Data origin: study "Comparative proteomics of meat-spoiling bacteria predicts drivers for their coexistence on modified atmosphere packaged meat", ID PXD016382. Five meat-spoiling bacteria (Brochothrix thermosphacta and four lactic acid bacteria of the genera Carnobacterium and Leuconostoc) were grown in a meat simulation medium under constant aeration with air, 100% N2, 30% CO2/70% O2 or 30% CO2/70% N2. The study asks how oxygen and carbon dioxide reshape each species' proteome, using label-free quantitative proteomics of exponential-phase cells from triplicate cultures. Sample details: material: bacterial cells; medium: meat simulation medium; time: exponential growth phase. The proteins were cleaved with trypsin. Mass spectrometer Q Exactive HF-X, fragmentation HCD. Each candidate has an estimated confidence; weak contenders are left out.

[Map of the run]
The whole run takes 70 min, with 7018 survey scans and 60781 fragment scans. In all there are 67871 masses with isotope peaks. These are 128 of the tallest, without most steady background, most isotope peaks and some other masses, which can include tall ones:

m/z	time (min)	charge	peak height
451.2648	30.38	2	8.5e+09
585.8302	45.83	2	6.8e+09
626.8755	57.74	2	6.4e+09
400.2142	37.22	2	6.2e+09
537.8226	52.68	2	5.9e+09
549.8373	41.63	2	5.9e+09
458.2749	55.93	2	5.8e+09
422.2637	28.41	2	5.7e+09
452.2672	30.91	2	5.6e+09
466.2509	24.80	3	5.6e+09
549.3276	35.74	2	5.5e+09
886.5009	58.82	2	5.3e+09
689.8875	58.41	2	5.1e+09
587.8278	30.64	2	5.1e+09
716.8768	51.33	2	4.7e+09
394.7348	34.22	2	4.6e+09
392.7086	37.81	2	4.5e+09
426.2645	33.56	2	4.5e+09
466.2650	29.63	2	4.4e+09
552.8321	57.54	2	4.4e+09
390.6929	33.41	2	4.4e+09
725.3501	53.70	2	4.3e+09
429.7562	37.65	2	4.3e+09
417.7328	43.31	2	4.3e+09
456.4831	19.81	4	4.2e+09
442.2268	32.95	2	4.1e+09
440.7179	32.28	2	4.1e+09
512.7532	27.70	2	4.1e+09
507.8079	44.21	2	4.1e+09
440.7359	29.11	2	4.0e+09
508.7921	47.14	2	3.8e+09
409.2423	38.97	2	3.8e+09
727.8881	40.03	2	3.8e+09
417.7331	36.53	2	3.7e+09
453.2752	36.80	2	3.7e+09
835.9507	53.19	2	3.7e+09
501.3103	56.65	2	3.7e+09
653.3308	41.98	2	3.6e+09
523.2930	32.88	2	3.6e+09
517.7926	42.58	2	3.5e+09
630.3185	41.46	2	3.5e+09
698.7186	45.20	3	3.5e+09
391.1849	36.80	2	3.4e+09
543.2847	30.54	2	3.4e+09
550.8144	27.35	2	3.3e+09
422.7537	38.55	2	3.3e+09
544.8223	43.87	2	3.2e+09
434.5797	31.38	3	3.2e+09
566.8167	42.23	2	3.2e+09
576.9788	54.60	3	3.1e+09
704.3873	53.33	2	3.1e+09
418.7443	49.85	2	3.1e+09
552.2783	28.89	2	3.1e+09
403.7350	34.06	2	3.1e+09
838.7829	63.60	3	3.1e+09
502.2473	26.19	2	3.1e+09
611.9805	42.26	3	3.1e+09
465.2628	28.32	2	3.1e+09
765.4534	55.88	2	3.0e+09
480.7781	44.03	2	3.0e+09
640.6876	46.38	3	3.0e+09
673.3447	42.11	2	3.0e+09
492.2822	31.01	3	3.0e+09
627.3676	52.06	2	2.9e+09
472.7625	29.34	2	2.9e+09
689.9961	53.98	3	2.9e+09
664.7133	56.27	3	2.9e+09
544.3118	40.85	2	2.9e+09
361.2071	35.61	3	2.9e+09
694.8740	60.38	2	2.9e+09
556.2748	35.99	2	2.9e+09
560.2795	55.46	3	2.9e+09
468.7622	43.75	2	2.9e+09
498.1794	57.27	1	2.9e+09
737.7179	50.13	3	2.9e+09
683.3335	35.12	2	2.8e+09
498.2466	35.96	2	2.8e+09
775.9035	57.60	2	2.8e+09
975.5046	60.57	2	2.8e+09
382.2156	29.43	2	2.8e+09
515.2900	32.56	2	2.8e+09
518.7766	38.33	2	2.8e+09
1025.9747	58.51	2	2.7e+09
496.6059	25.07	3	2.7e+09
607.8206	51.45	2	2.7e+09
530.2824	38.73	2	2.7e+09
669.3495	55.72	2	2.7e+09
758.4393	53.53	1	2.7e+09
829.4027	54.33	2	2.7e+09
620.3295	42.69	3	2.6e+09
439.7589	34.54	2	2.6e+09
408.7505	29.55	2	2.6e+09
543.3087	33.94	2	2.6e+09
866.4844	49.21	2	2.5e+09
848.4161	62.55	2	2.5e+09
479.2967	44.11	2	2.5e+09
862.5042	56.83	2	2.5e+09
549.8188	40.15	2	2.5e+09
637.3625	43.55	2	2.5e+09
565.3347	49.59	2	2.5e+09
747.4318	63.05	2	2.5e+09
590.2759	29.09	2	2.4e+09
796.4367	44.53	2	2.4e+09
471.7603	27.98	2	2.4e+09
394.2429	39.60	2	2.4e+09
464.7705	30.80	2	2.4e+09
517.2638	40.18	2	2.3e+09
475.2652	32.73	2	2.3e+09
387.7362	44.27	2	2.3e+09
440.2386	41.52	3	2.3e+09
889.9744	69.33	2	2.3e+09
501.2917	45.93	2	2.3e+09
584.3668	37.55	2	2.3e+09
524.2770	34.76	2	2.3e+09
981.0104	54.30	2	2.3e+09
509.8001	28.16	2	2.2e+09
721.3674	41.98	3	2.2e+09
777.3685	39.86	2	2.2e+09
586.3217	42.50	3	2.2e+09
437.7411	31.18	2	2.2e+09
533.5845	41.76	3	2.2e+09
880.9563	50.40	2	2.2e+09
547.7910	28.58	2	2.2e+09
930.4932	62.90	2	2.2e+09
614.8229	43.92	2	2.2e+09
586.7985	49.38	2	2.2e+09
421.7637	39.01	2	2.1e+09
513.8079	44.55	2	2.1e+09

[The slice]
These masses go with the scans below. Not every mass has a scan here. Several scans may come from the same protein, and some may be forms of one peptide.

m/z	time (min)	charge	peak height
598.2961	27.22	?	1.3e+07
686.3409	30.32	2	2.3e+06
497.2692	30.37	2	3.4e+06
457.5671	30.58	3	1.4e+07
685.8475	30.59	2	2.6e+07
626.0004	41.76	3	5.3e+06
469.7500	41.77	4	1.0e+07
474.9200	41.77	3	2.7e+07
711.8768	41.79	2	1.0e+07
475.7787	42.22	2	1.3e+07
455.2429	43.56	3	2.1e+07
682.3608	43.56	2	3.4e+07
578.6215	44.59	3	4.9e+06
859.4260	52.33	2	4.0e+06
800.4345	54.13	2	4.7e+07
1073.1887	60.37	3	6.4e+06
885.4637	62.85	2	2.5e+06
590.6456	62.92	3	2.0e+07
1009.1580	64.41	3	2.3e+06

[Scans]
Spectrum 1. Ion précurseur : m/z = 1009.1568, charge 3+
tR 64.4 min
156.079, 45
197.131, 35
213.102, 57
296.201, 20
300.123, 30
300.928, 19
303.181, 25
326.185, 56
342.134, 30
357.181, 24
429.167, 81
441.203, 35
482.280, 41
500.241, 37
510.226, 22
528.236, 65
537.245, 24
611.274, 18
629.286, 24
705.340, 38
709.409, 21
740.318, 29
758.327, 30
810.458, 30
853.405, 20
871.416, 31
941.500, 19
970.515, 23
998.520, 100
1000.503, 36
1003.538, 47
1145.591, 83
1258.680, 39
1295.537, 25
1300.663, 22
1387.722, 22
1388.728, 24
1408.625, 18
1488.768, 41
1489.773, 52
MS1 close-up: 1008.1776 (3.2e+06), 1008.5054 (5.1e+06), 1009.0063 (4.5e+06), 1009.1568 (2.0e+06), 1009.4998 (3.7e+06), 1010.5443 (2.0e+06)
Possible peptides:
* HGDNLPAPMVEQLTILADDNFEWDQR selected as M+1 | 60%
Protein: GTP pyrophosphokinase family protein (KII88_01255, A0AB35FXC3), if the peptide is right
Marked peaks:
303.181  y2
537.245  b5
705.340  b7
1295.537  y10
1408.625  y11

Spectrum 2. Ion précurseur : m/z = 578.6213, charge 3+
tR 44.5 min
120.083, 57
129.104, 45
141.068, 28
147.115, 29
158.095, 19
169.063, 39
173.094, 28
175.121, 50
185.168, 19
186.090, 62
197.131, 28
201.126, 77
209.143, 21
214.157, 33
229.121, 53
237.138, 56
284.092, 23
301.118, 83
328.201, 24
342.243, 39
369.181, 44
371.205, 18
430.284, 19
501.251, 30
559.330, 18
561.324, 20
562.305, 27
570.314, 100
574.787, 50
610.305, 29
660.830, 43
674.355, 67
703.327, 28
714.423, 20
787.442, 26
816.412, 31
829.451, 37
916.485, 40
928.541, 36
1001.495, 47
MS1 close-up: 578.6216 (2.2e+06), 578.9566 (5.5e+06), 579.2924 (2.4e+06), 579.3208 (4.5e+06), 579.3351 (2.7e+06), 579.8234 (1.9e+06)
Possible peptides:
* ANDLTAFGQLM(ox)NASHK | 99%
Protein: Galactokinase (galK, A0ABS7V2A1)
Marked peaks:
120.083  immonium F
129.104  y1-H2O
147.115  y1
158.095  a2
169.063  b2-NH3
186.090  b2
284.092  b3-NH3
301.118  b3
371.205  y3
501.251  y9++
574.787  y10++
610.305  y11++
660.830  y12++
703.327  y6
816.412  y7
1001.495  y9

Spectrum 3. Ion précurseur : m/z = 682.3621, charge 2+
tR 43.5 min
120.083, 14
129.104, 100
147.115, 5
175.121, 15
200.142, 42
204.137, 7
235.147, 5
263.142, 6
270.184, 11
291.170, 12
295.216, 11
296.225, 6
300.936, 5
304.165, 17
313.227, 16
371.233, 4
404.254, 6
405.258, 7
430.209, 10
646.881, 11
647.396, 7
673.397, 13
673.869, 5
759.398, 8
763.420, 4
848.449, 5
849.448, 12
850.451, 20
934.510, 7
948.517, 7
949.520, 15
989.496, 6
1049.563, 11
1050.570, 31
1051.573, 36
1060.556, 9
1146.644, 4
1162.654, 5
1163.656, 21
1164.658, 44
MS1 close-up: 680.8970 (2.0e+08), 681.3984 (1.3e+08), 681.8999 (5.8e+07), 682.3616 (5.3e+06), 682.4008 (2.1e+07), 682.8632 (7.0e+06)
Possible peptides:
* GRTDFQILEER | 90%
Protein: GTP pyrophosphokinase family protein (KII88_01255, A0AB35FXC3)
Marked peaks:
120.083  immonium F
175.121  y1
304.165  y2
430.209  b4
934.510  y7
1060.556  b9
Likely co-fragmented peptide: AKLTVSDLELSGK/2 at m/z 680.90, with y1 147.115, b2 200.142, y2 204.137, y3 291.170, b3 313.227, y4 404.254, y8 848.449

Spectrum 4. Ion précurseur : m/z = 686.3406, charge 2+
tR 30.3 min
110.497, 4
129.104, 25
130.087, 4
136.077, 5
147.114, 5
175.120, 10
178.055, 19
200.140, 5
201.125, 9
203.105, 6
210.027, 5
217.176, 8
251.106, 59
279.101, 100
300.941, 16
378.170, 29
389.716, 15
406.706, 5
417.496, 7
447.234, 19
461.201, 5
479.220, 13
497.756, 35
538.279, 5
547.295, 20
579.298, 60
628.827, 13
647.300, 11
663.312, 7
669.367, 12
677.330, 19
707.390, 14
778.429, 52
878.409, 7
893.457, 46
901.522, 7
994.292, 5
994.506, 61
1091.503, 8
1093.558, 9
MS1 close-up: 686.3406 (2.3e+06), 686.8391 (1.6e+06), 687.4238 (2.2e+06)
Possible peptides:
* DYVTN(deam)AKPSGYR | 99%
Protein: GTP pyrophosphokinase family protein (KII88_01255, A0AB35FXC3)
Marked peaks:
136.077  immonium Y
175.120  y1
200.140  internal AK
201.125  internal VT
251.106  a2
279.101  b2
378.170  b3
389.716  y7++
447.234  y8++
461.201  b4-H2O
479.220  b4
497.756  y9++
538.279  y10-H2O++
547.295  y10++
579.298  y5
628.827  y11++
677.330  precursor-H2O++
707.390  y6
778.429  y7
893.457  y8
994.506  y9

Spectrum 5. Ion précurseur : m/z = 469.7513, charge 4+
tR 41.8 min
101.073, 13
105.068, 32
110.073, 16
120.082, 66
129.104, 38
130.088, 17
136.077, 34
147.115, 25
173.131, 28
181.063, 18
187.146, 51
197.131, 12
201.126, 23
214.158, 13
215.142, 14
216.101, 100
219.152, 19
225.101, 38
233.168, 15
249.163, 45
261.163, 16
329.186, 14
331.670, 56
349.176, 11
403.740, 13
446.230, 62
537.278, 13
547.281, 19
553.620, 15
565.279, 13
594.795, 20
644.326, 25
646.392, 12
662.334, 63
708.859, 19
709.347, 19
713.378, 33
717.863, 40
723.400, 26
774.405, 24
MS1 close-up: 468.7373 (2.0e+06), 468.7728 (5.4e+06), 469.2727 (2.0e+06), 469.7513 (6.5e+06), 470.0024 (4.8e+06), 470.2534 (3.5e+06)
Possible peptides:
* LSQIFVDKFNHTPSDK | 99%
Protein: Galactokinase (galK, A0ABS7V2A1)
Marked peaks:
101.073  immonium Q
110.073  immonium H
120.082  immonium F
129.104  y1-H2O
130.088  y1-NH3
147.115  y1
173.131  a2
201.126  b2
329.186  b3
349.176  y3
446.230  y4
537.278  y9++
547.281  y5
594.795  y10++
644.326  y11++
708.859  y12-H2O++
709.347  y12-NH3++
717.863  y12++
774.405  y13++

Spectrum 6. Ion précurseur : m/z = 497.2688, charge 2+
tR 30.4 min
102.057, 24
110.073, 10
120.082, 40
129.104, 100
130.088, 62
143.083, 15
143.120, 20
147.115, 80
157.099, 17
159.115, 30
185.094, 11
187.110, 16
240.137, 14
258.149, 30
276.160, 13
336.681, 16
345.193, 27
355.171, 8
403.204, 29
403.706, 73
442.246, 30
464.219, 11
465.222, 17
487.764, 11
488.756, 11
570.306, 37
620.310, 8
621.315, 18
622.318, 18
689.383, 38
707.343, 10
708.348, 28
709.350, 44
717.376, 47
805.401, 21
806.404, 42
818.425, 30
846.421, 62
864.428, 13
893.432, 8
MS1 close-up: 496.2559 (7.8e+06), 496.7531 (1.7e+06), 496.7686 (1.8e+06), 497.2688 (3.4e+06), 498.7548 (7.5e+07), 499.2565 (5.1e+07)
Possible peptides:
* GLRDQFEK selected as M+1 | 98%
Protein: GTP pyrophosphokinase family protein (KII88_01255, A0AB35FXC3)
Marked peaks:
102.057  immonium E
120.082  immonium F
129.104  y1-H2O
130.088  y1-NH3
143.120  a2
147.115  y1
258.149  y2-H2O
276.160  y2
403.204  y6-NH3++
403.706  y6-NH3++ isotope
442.246  b4
487.764  precursor-H2O++
570.306  b5
689.383  a6
717.376  b6
805.401  y6-NH3
806.404  y6-NH3 isotope
818.425  a7
846.421  b7

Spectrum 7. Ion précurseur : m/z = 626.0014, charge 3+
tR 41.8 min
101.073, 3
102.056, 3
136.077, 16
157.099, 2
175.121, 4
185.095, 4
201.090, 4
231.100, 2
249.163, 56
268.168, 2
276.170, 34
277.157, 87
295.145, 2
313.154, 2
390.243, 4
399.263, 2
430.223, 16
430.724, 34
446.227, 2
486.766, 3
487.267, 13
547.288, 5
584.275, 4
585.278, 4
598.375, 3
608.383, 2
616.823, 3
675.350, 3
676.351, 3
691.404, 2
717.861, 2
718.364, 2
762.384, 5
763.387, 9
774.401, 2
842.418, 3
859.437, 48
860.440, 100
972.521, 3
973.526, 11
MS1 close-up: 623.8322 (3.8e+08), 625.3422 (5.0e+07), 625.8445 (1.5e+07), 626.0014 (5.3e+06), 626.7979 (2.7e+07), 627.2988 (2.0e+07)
Same neutral mass as scan 5, in a different charge state and at about the same time. Recurring here: that scan's y4, y12++ and y13++.
Possible peptides:
* LSQIFVDKFNHTPSDK | 60%
Protein: Galactokinase (galK, A0ABS7V2A1), if the peptide is right
Marked peaks:
446.227  y4
717.861  y12++
718.364  y12++ isotope
774.401  y13++

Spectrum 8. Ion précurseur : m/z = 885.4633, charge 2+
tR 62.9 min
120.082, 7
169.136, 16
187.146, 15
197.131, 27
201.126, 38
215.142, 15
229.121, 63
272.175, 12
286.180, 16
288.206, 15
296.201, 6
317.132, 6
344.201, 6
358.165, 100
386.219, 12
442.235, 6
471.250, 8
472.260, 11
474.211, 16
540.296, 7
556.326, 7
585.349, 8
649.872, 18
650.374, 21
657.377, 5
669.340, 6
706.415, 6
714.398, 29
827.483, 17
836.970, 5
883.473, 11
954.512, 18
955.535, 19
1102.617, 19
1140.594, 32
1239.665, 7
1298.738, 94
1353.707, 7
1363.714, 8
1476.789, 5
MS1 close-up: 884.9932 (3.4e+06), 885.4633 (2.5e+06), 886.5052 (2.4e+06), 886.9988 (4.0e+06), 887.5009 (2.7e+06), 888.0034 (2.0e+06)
Possible peptides:
* TIAMNVWATIEHDLR | 99%
Protein: GTP pyrophosphokinase family protein (KII88_01255, A0AB35FXC3)
Marked peaks:
187.146  a2
197.131  b2-H2O
215.142  b2
286.180  b3
288.206  y2
317.132  internal AMN
472.260  internal WATI
540.296  y4
669.340  y5
883.473  y7
954.512  y8
1140.594  y9
1239.665  y10
1353.707  y11

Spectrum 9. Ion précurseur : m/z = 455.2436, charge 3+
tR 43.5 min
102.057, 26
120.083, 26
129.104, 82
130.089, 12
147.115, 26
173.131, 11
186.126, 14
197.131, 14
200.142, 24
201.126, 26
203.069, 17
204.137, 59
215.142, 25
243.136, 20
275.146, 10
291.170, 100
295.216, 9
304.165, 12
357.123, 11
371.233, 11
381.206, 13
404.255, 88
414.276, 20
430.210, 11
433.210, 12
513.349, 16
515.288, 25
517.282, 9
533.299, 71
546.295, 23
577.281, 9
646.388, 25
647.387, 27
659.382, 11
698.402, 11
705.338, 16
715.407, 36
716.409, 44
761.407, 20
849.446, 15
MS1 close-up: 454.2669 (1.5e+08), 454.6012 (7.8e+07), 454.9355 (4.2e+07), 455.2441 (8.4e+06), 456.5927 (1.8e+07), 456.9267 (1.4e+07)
Possible peptides:
* GRTDFQILEER | 90%
Protein: GTP pyrophosphokinase family protein (KII88_01255, A0AB35FXC3)
Marked peaks:
102.057  immonium E
120.083  immonium F
304.165  y2
430.210  b4
433.210  y3
546.295  y4
577.281  b5
659.382  y5
705.338  b6
Likely co-fragmented peptide: AKLTVSDLELSGK/3 at m/z 454.27, with y1 147.115, b2 200.142, y2 204.137, y3 291.170, y4 404.255, b4 414.276, b5 513.349, y5 533.299, y6 646.388, b7 715.407

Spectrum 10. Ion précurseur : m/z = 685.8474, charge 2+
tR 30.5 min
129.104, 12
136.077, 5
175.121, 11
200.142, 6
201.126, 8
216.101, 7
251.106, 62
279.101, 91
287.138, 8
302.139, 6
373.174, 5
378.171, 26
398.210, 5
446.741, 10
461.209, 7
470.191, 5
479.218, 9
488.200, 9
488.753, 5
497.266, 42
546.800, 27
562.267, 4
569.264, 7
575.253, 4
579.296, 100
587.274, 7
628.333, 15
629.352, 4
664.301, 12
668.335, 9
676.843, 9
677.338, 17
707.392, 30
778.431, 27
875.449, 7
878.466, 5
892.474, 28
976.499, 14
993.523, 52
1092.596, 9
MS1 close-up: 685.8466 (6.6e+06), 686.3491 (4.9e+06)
Against scan 4, the neutral mass is about 0.99 Da lighter. The peaks in common include scan 4's b2, b3, b4, y1, y5, y6 and y7. Shifted by that mass, divided by the ion's charge: that scan's y8 to 892.474, y8++ to 446.741, y9 to 993.523, y9++ to 497.266, y10++ to 546.800.
Possible peptides:
* DYVTNAKPSGYR | 99%
Protein: GTP pyrophosphokinase family protein (KII88_01255, A0AB35FXC3)
Marked peaks:
136.077  immonium Y
175.121  y1
200.142  internal AK
201.126  internal VT
216.101  internal TN
251.106  a2
279.101  b2
287.138  internal TNA
378.171  b3
446.741  y8++
461.209  b4-H2O
479.218  b4
488.753  y9-NH3++
497.266  y9++
546.800  y10++
562.267  y5-NH3
575.253  b5-H2O
579.296  y5
628.333  y11++
664.301  b6
676.843  precursor-H2O++
677.338  precursor-NH3++
707.392  y6
778.431  y7
875.449  y8-NH3
892.474  y8
976.499  y9-NH3
993.523  y9
1092.596  y10

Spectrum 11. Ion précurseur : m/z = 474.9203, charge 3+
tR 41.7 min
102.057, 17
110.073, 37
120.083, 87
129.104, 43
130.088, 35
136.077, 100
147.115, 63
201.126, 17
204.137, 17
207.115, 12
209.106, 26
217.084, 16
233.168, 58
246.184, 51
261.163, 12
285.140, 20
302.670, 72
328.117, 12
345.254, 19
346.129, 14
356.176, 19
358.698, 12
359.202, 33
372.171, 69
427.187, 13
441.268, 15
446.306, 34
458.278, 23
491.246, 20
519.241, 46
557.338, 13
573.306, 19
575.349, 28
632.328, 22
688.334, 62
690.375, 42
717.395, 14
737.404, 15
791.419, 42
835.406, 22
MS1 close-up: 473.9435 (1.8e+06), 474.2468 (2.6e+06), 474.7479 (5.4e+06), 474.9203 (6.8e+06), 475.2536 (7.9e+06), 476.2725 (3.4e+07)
Possible peptides:
* YAHFITDETVVK | 99%
Protein: Galactokinase (galK, A0ABS7V2A1)
Marked peaks:
102.057  immonium E
110.073  immonium H
120.083  immonium F
129.104  y1-H2O
130.088  y1-NH3
136.077  immonium Y
147.115  y1
201.126  internal TV
207.115  a2
209.106  internal AH
217.084  internal TD
246.184  y2
285.140  internal HF
328.117  internal TDE-H2O
345.254  y3
346.129  internal TDE
356.176  internal AHF
372.171  b3
446.306  y4
491.246  a4
519.241  b4
557.338  y5-H2O
575.349  y5
632.328  b5
690.375  y6
791.419  y7
Likely co-fragmented peptide: LFDDVSPR/2 at m/z 474.75, with b2 261.163, y4 458.278, y5 573.306, y6 688.334, y7 835.406

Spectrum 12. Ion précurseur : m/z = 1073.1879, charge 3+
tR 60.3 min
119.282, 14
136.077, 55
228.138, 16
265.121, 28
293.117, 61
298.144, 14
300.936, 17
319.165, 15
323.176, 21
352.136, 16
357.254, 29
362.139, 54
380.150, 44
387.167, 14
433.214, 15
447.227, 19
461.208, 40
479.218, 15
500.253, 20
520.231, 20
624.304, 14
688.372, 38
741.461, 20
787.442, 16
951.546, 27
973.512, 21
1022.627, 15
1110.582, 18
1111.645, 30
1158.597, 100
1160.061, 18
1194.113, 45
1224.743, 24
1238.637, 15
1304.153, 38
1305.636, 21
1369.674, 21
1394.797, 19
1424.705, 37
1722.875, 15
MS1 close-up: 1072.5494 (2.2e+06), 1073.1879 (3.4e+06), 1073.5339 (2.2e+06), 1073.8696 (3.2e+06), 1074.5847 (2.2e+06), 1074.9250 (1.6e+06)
Possible peptides:
* YESVMGYAPSFYVANIGEGAHWVGAIQGDK selected as M+1 | 99%
Protein: Galactokinase (galK, A0ABS7V2A1)
Marked peaks:
136.077  immonium Y
228.138  internal NI
265.121  a2
293.117  b2
319.165  y3
352.136  internal MGY
362.139  b3-H2O
380.150  b3
447.227  y4
461.208  b4-H2O
479.218  b4
688.372  y7
787.442  y8
973.512  y9
1110.582  y10
1158.597  y22++
1194.113  y23++
1238.637  y12
1304.153  y25++
1369.674  y26++
1424.705  y14
1722.875  y17

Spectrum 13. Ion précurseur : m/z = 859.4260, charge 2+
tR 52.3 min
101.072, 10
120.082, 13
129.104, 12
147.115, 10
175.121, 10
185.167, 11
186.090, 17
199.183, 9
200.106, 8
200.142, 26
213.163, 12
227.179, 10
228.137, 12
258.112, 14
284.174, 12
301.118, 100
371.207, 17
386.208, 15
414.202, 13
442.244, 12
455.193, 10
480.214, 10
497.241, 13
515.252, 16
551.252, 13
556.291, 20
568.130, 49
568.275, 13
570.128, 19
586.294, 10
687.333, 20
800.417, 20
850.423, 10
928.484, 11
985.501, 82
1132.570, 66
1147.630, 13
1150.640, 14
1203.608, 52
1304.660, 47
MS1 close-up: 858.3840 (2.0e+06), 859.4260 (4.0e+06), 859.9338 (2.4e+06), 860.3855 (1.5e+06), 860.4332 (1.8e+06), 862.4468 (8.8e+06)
Compared with scan 2, the neutral mass is about 16.00 Da lighter. The peaks in common include that scan's b2, b3, y1 and y3. Moved by the same mass: that scan's y6 to 687.333, y7 to 800.417, y9 to 985.501.
Possible peptides:
* ANDLTAFGQLMNASHK | 90%
Protein: Galactokinase (galK, A0ABS7V2A1)
Marked peaks:
101.072  immonium Q
120.082  immonium F
129.104  y1-H2O
147.115  y1
186.090  b2
284.174  y2
301.118  b3
371.207  y3
386.208  a4
414.202  b4
442.244  y4
497.241  b5-H2O
515.252  b5
556.291  y5
568.275  b6-H2O
586.294  b6
687.333  y6
800.417  y7
850.423  precursor-H2O++
928.484  y8
985.501  y9
1132.570  y10
1203.608  y11
1304.660  y12

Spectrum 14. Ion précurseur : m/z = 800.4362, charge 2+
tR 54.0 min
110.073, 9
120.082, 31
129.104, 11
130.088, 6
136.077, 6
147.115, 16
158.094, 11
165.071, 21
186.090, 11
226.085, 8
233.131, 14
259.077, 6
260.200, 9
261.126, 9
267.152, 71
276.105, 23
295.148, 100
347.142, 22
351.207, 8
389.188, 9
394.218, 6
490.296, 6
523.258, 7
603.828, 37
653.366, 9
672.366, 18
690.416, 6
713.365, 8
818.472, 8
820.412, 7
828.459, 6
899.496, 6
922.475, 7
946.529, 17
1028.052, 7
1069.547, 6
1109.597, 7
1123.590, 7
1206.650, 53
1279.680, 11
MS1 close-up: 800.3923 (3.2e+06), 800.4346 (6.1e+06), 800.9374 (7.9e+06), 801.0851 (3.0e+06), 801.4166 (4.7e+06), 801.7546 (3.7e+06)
Possible peptides:
* FFVPYQQTVTELK | 99%
Protein: GTP pyrophosphokinase family protein (KII88_01255, A0AB35FXC3)
Marked peaks:
120.082  immonium F
129.104  y1-H2O
130.088  y1-NH3
136.077  immonium Y
147.115  y1
233.131  internal PY-CO
260.200  y2
261.126  internal PY
267.152  a2
295.148  b2
389.188  internal PYQ
394.218  b3
490.296  y4
603.828  y10++
653.366  y11++
690.416  y6
818.472  y7
946.529  y8
1109.597  y9
1206.650  y10
Likely co-fragmented peptide: M(ox)QAYSDILAIGVSHAGVPEVAEK/3 at m/z 801.09, with b2 276.105, b3 347.142, y6 672.366, y8 828.459, y9 899.496, y11 1123.590, y13 1279.680

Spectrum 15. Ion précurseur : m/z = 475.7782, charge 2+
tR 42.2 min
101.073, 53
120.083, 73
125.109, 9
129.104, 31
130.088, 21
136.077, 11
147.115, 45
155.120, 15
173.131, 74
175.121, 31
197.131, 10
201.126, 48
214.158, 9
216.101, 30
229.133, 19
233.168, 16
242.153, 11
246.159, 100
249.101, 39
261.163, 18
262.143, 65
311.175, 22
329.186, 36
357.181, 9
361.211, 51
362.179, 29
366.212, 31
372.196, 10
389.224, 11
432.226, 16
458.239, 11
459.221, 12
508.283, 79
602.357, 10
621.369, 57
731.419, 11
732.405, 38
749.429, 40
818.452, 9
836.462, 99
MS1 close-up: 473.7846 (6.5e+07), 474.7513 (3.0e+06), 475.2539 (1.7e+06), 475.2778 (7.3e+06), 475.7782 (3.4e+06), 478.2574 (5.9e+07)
Possible peptides:
* LSQIFVDK selected as M+1 | 99%
Protein: Galactokinase (galK, A0ABS7V2A1)
Marked peaks:
101.073  immonium Q
120.083  immonium F
129.104  y1-H2O
130.088  y1-NH3
147.115  y1
173.131  a2
201.126  b2
214.158  internal QI-CO
216.101  internal SQ
233.168  internal IF-CO
242.153  internal QI
261.163  internal IF
262.143  y2
311.175  b3-H2O
329.186  b3
361.211  y3
366.212  y6-H2O++
389.224  internal QIF
508.283  y4
621.369  y5
731.419  y6-H2O
732.405  y6-NH3
749.429  y6
818.452  y7-H2O
836.462  y7

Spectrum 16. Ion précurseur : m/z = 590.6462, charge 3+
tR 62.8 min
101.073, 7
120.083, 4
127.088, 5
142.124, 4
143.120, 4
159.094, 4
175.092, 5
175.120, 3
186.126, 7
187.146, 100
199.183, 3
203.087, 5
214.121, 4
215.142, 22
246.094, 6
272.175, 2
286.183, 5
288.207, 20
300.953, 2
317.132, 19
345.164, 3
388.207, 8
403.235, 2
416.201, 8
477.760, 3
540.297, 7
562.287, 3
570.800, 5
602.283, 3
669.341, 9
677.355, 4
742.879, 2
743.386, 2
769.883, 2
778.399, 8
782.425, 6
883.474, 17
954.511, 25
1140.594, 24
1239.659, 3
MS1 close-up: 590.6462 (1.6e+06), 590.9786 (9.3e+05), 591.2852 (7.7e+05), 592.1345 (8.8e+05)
Same neutral mass as scan 8, at another charge and at about the same time. The peaks in common include that scan's b3, y2, y4, y5, y7, y8, y9 and y10.
Possible peptides:
* TIAMNVWATIEHDLR | 99%
Protein: GTP pyrophosphokinase family protein (KII88_01255, A0AB35FXC3)
Marked peaks:
159.094  immonium W
175.092  internal AM-CO
175.120  y1
186.126  internal NV-CO
187.146  a2
203.087  internal AM
214.121  internal NV
215.142  b2
246.094  internal MN
286.183  b3
288.207  y2
317.132  internal AMN
345.164  internal MNV
403.235  y3
416.201  internal AMNV
477.760  y8++
540.297  y4
562.287  y9-NH3++
570.800  y9++
669.341  y5
677.355  y11++
742.879  y12++
743.386  y12++ isotope
769.883  y13-NH3++
778.399  y13++
782.425  y6
883.474  y7
954.511  y8
1140.594  y9
1239.659  y10

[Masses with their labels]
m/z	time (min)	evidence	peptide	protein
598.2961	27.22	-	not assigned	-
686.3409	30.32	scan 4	DYVTN(deam)AKPSGYR	GTP pyrophosphokinase family protein (A0AB35FXC3)
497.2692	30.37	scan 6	GLRDQFEK selected as M+1	GTP pyrophosphokinase family protein (A0AB35FXC3)
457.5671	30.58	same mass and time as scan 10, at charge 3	DYVTNAKPSGYR	GTP pyrophosphokinase family protein (A0AB35FXC3)
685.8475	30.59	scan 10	DYVTNAKPSGYR	GTP pyrophosphokinase family protein (A0AB35FXC3)
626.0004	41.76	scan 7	LSQIFVDKFNHTPSDK (uncertain)	galK, if the peptide is right
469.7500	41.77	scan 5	LSQIFVDKFNHTPSDK	galK
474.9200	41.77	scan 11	YAHFITDETVVK	galK
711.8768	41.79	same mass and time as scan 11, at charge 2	YAHFITDETVVK	galK
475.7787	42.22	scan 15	LSQIFVDK selected as M+1	galK
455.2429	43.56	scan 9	GRTDFQILEER	GTP pyrophosphokinase family protein (A0AB35FXC3)
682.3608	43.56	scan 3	GRTDFQILEER	GTP pyrophosphokinase family protein (A0AB35FXC3)
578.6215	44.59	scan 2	ANDLTAFGQLM(ox)NASHK	galK
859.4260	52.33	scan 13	ANDLTAFGQLMNASHK	galK
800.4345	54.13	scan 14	FFVPYQQTVTELK	GTP pyrophosphokinase family protein (A0AB35FXC3)
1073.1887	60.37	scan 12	YESVMGYAPSFYVANIGEGAHWVGAIQGDK selected as M+1	galK
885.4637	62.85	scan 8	TIAMNVWATIEHDLR	GTP pyrophosphokinase family protein (A0AB35FXC3)
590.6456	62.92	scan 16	TIAMNVWATIEHDLR	GTP pyrophosphokinase family protein (A0AB35FXC3)
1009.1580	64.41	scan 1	HGDNLPAPMVEQLTILADDNFEWDQR selected as M+1 (uncertain)	GTP pyrophosphokinase family protein (A0AB35FXC3), if the peptide is right

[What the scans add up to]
- Scans 2, 5, 11, 12, 13 and 15: 5 peptides of Galactokinase (galK, A0ABS7V2A1). These scans cover residues 8-23, 260-271, 292-307 and 367-396 of its 396 residues. Scan 7 may belong here too.
- Scans 3, 4, 6, 8, 9, 10, 14 and 16: 5 peptides of GTP pyrophosphokinase family protein (KII88_01255, A0AB35FXC3). These scans cover residues 6-18, 23-30, 93-115 and 142-156 of its 192 residues. Scan 1 may belong here too.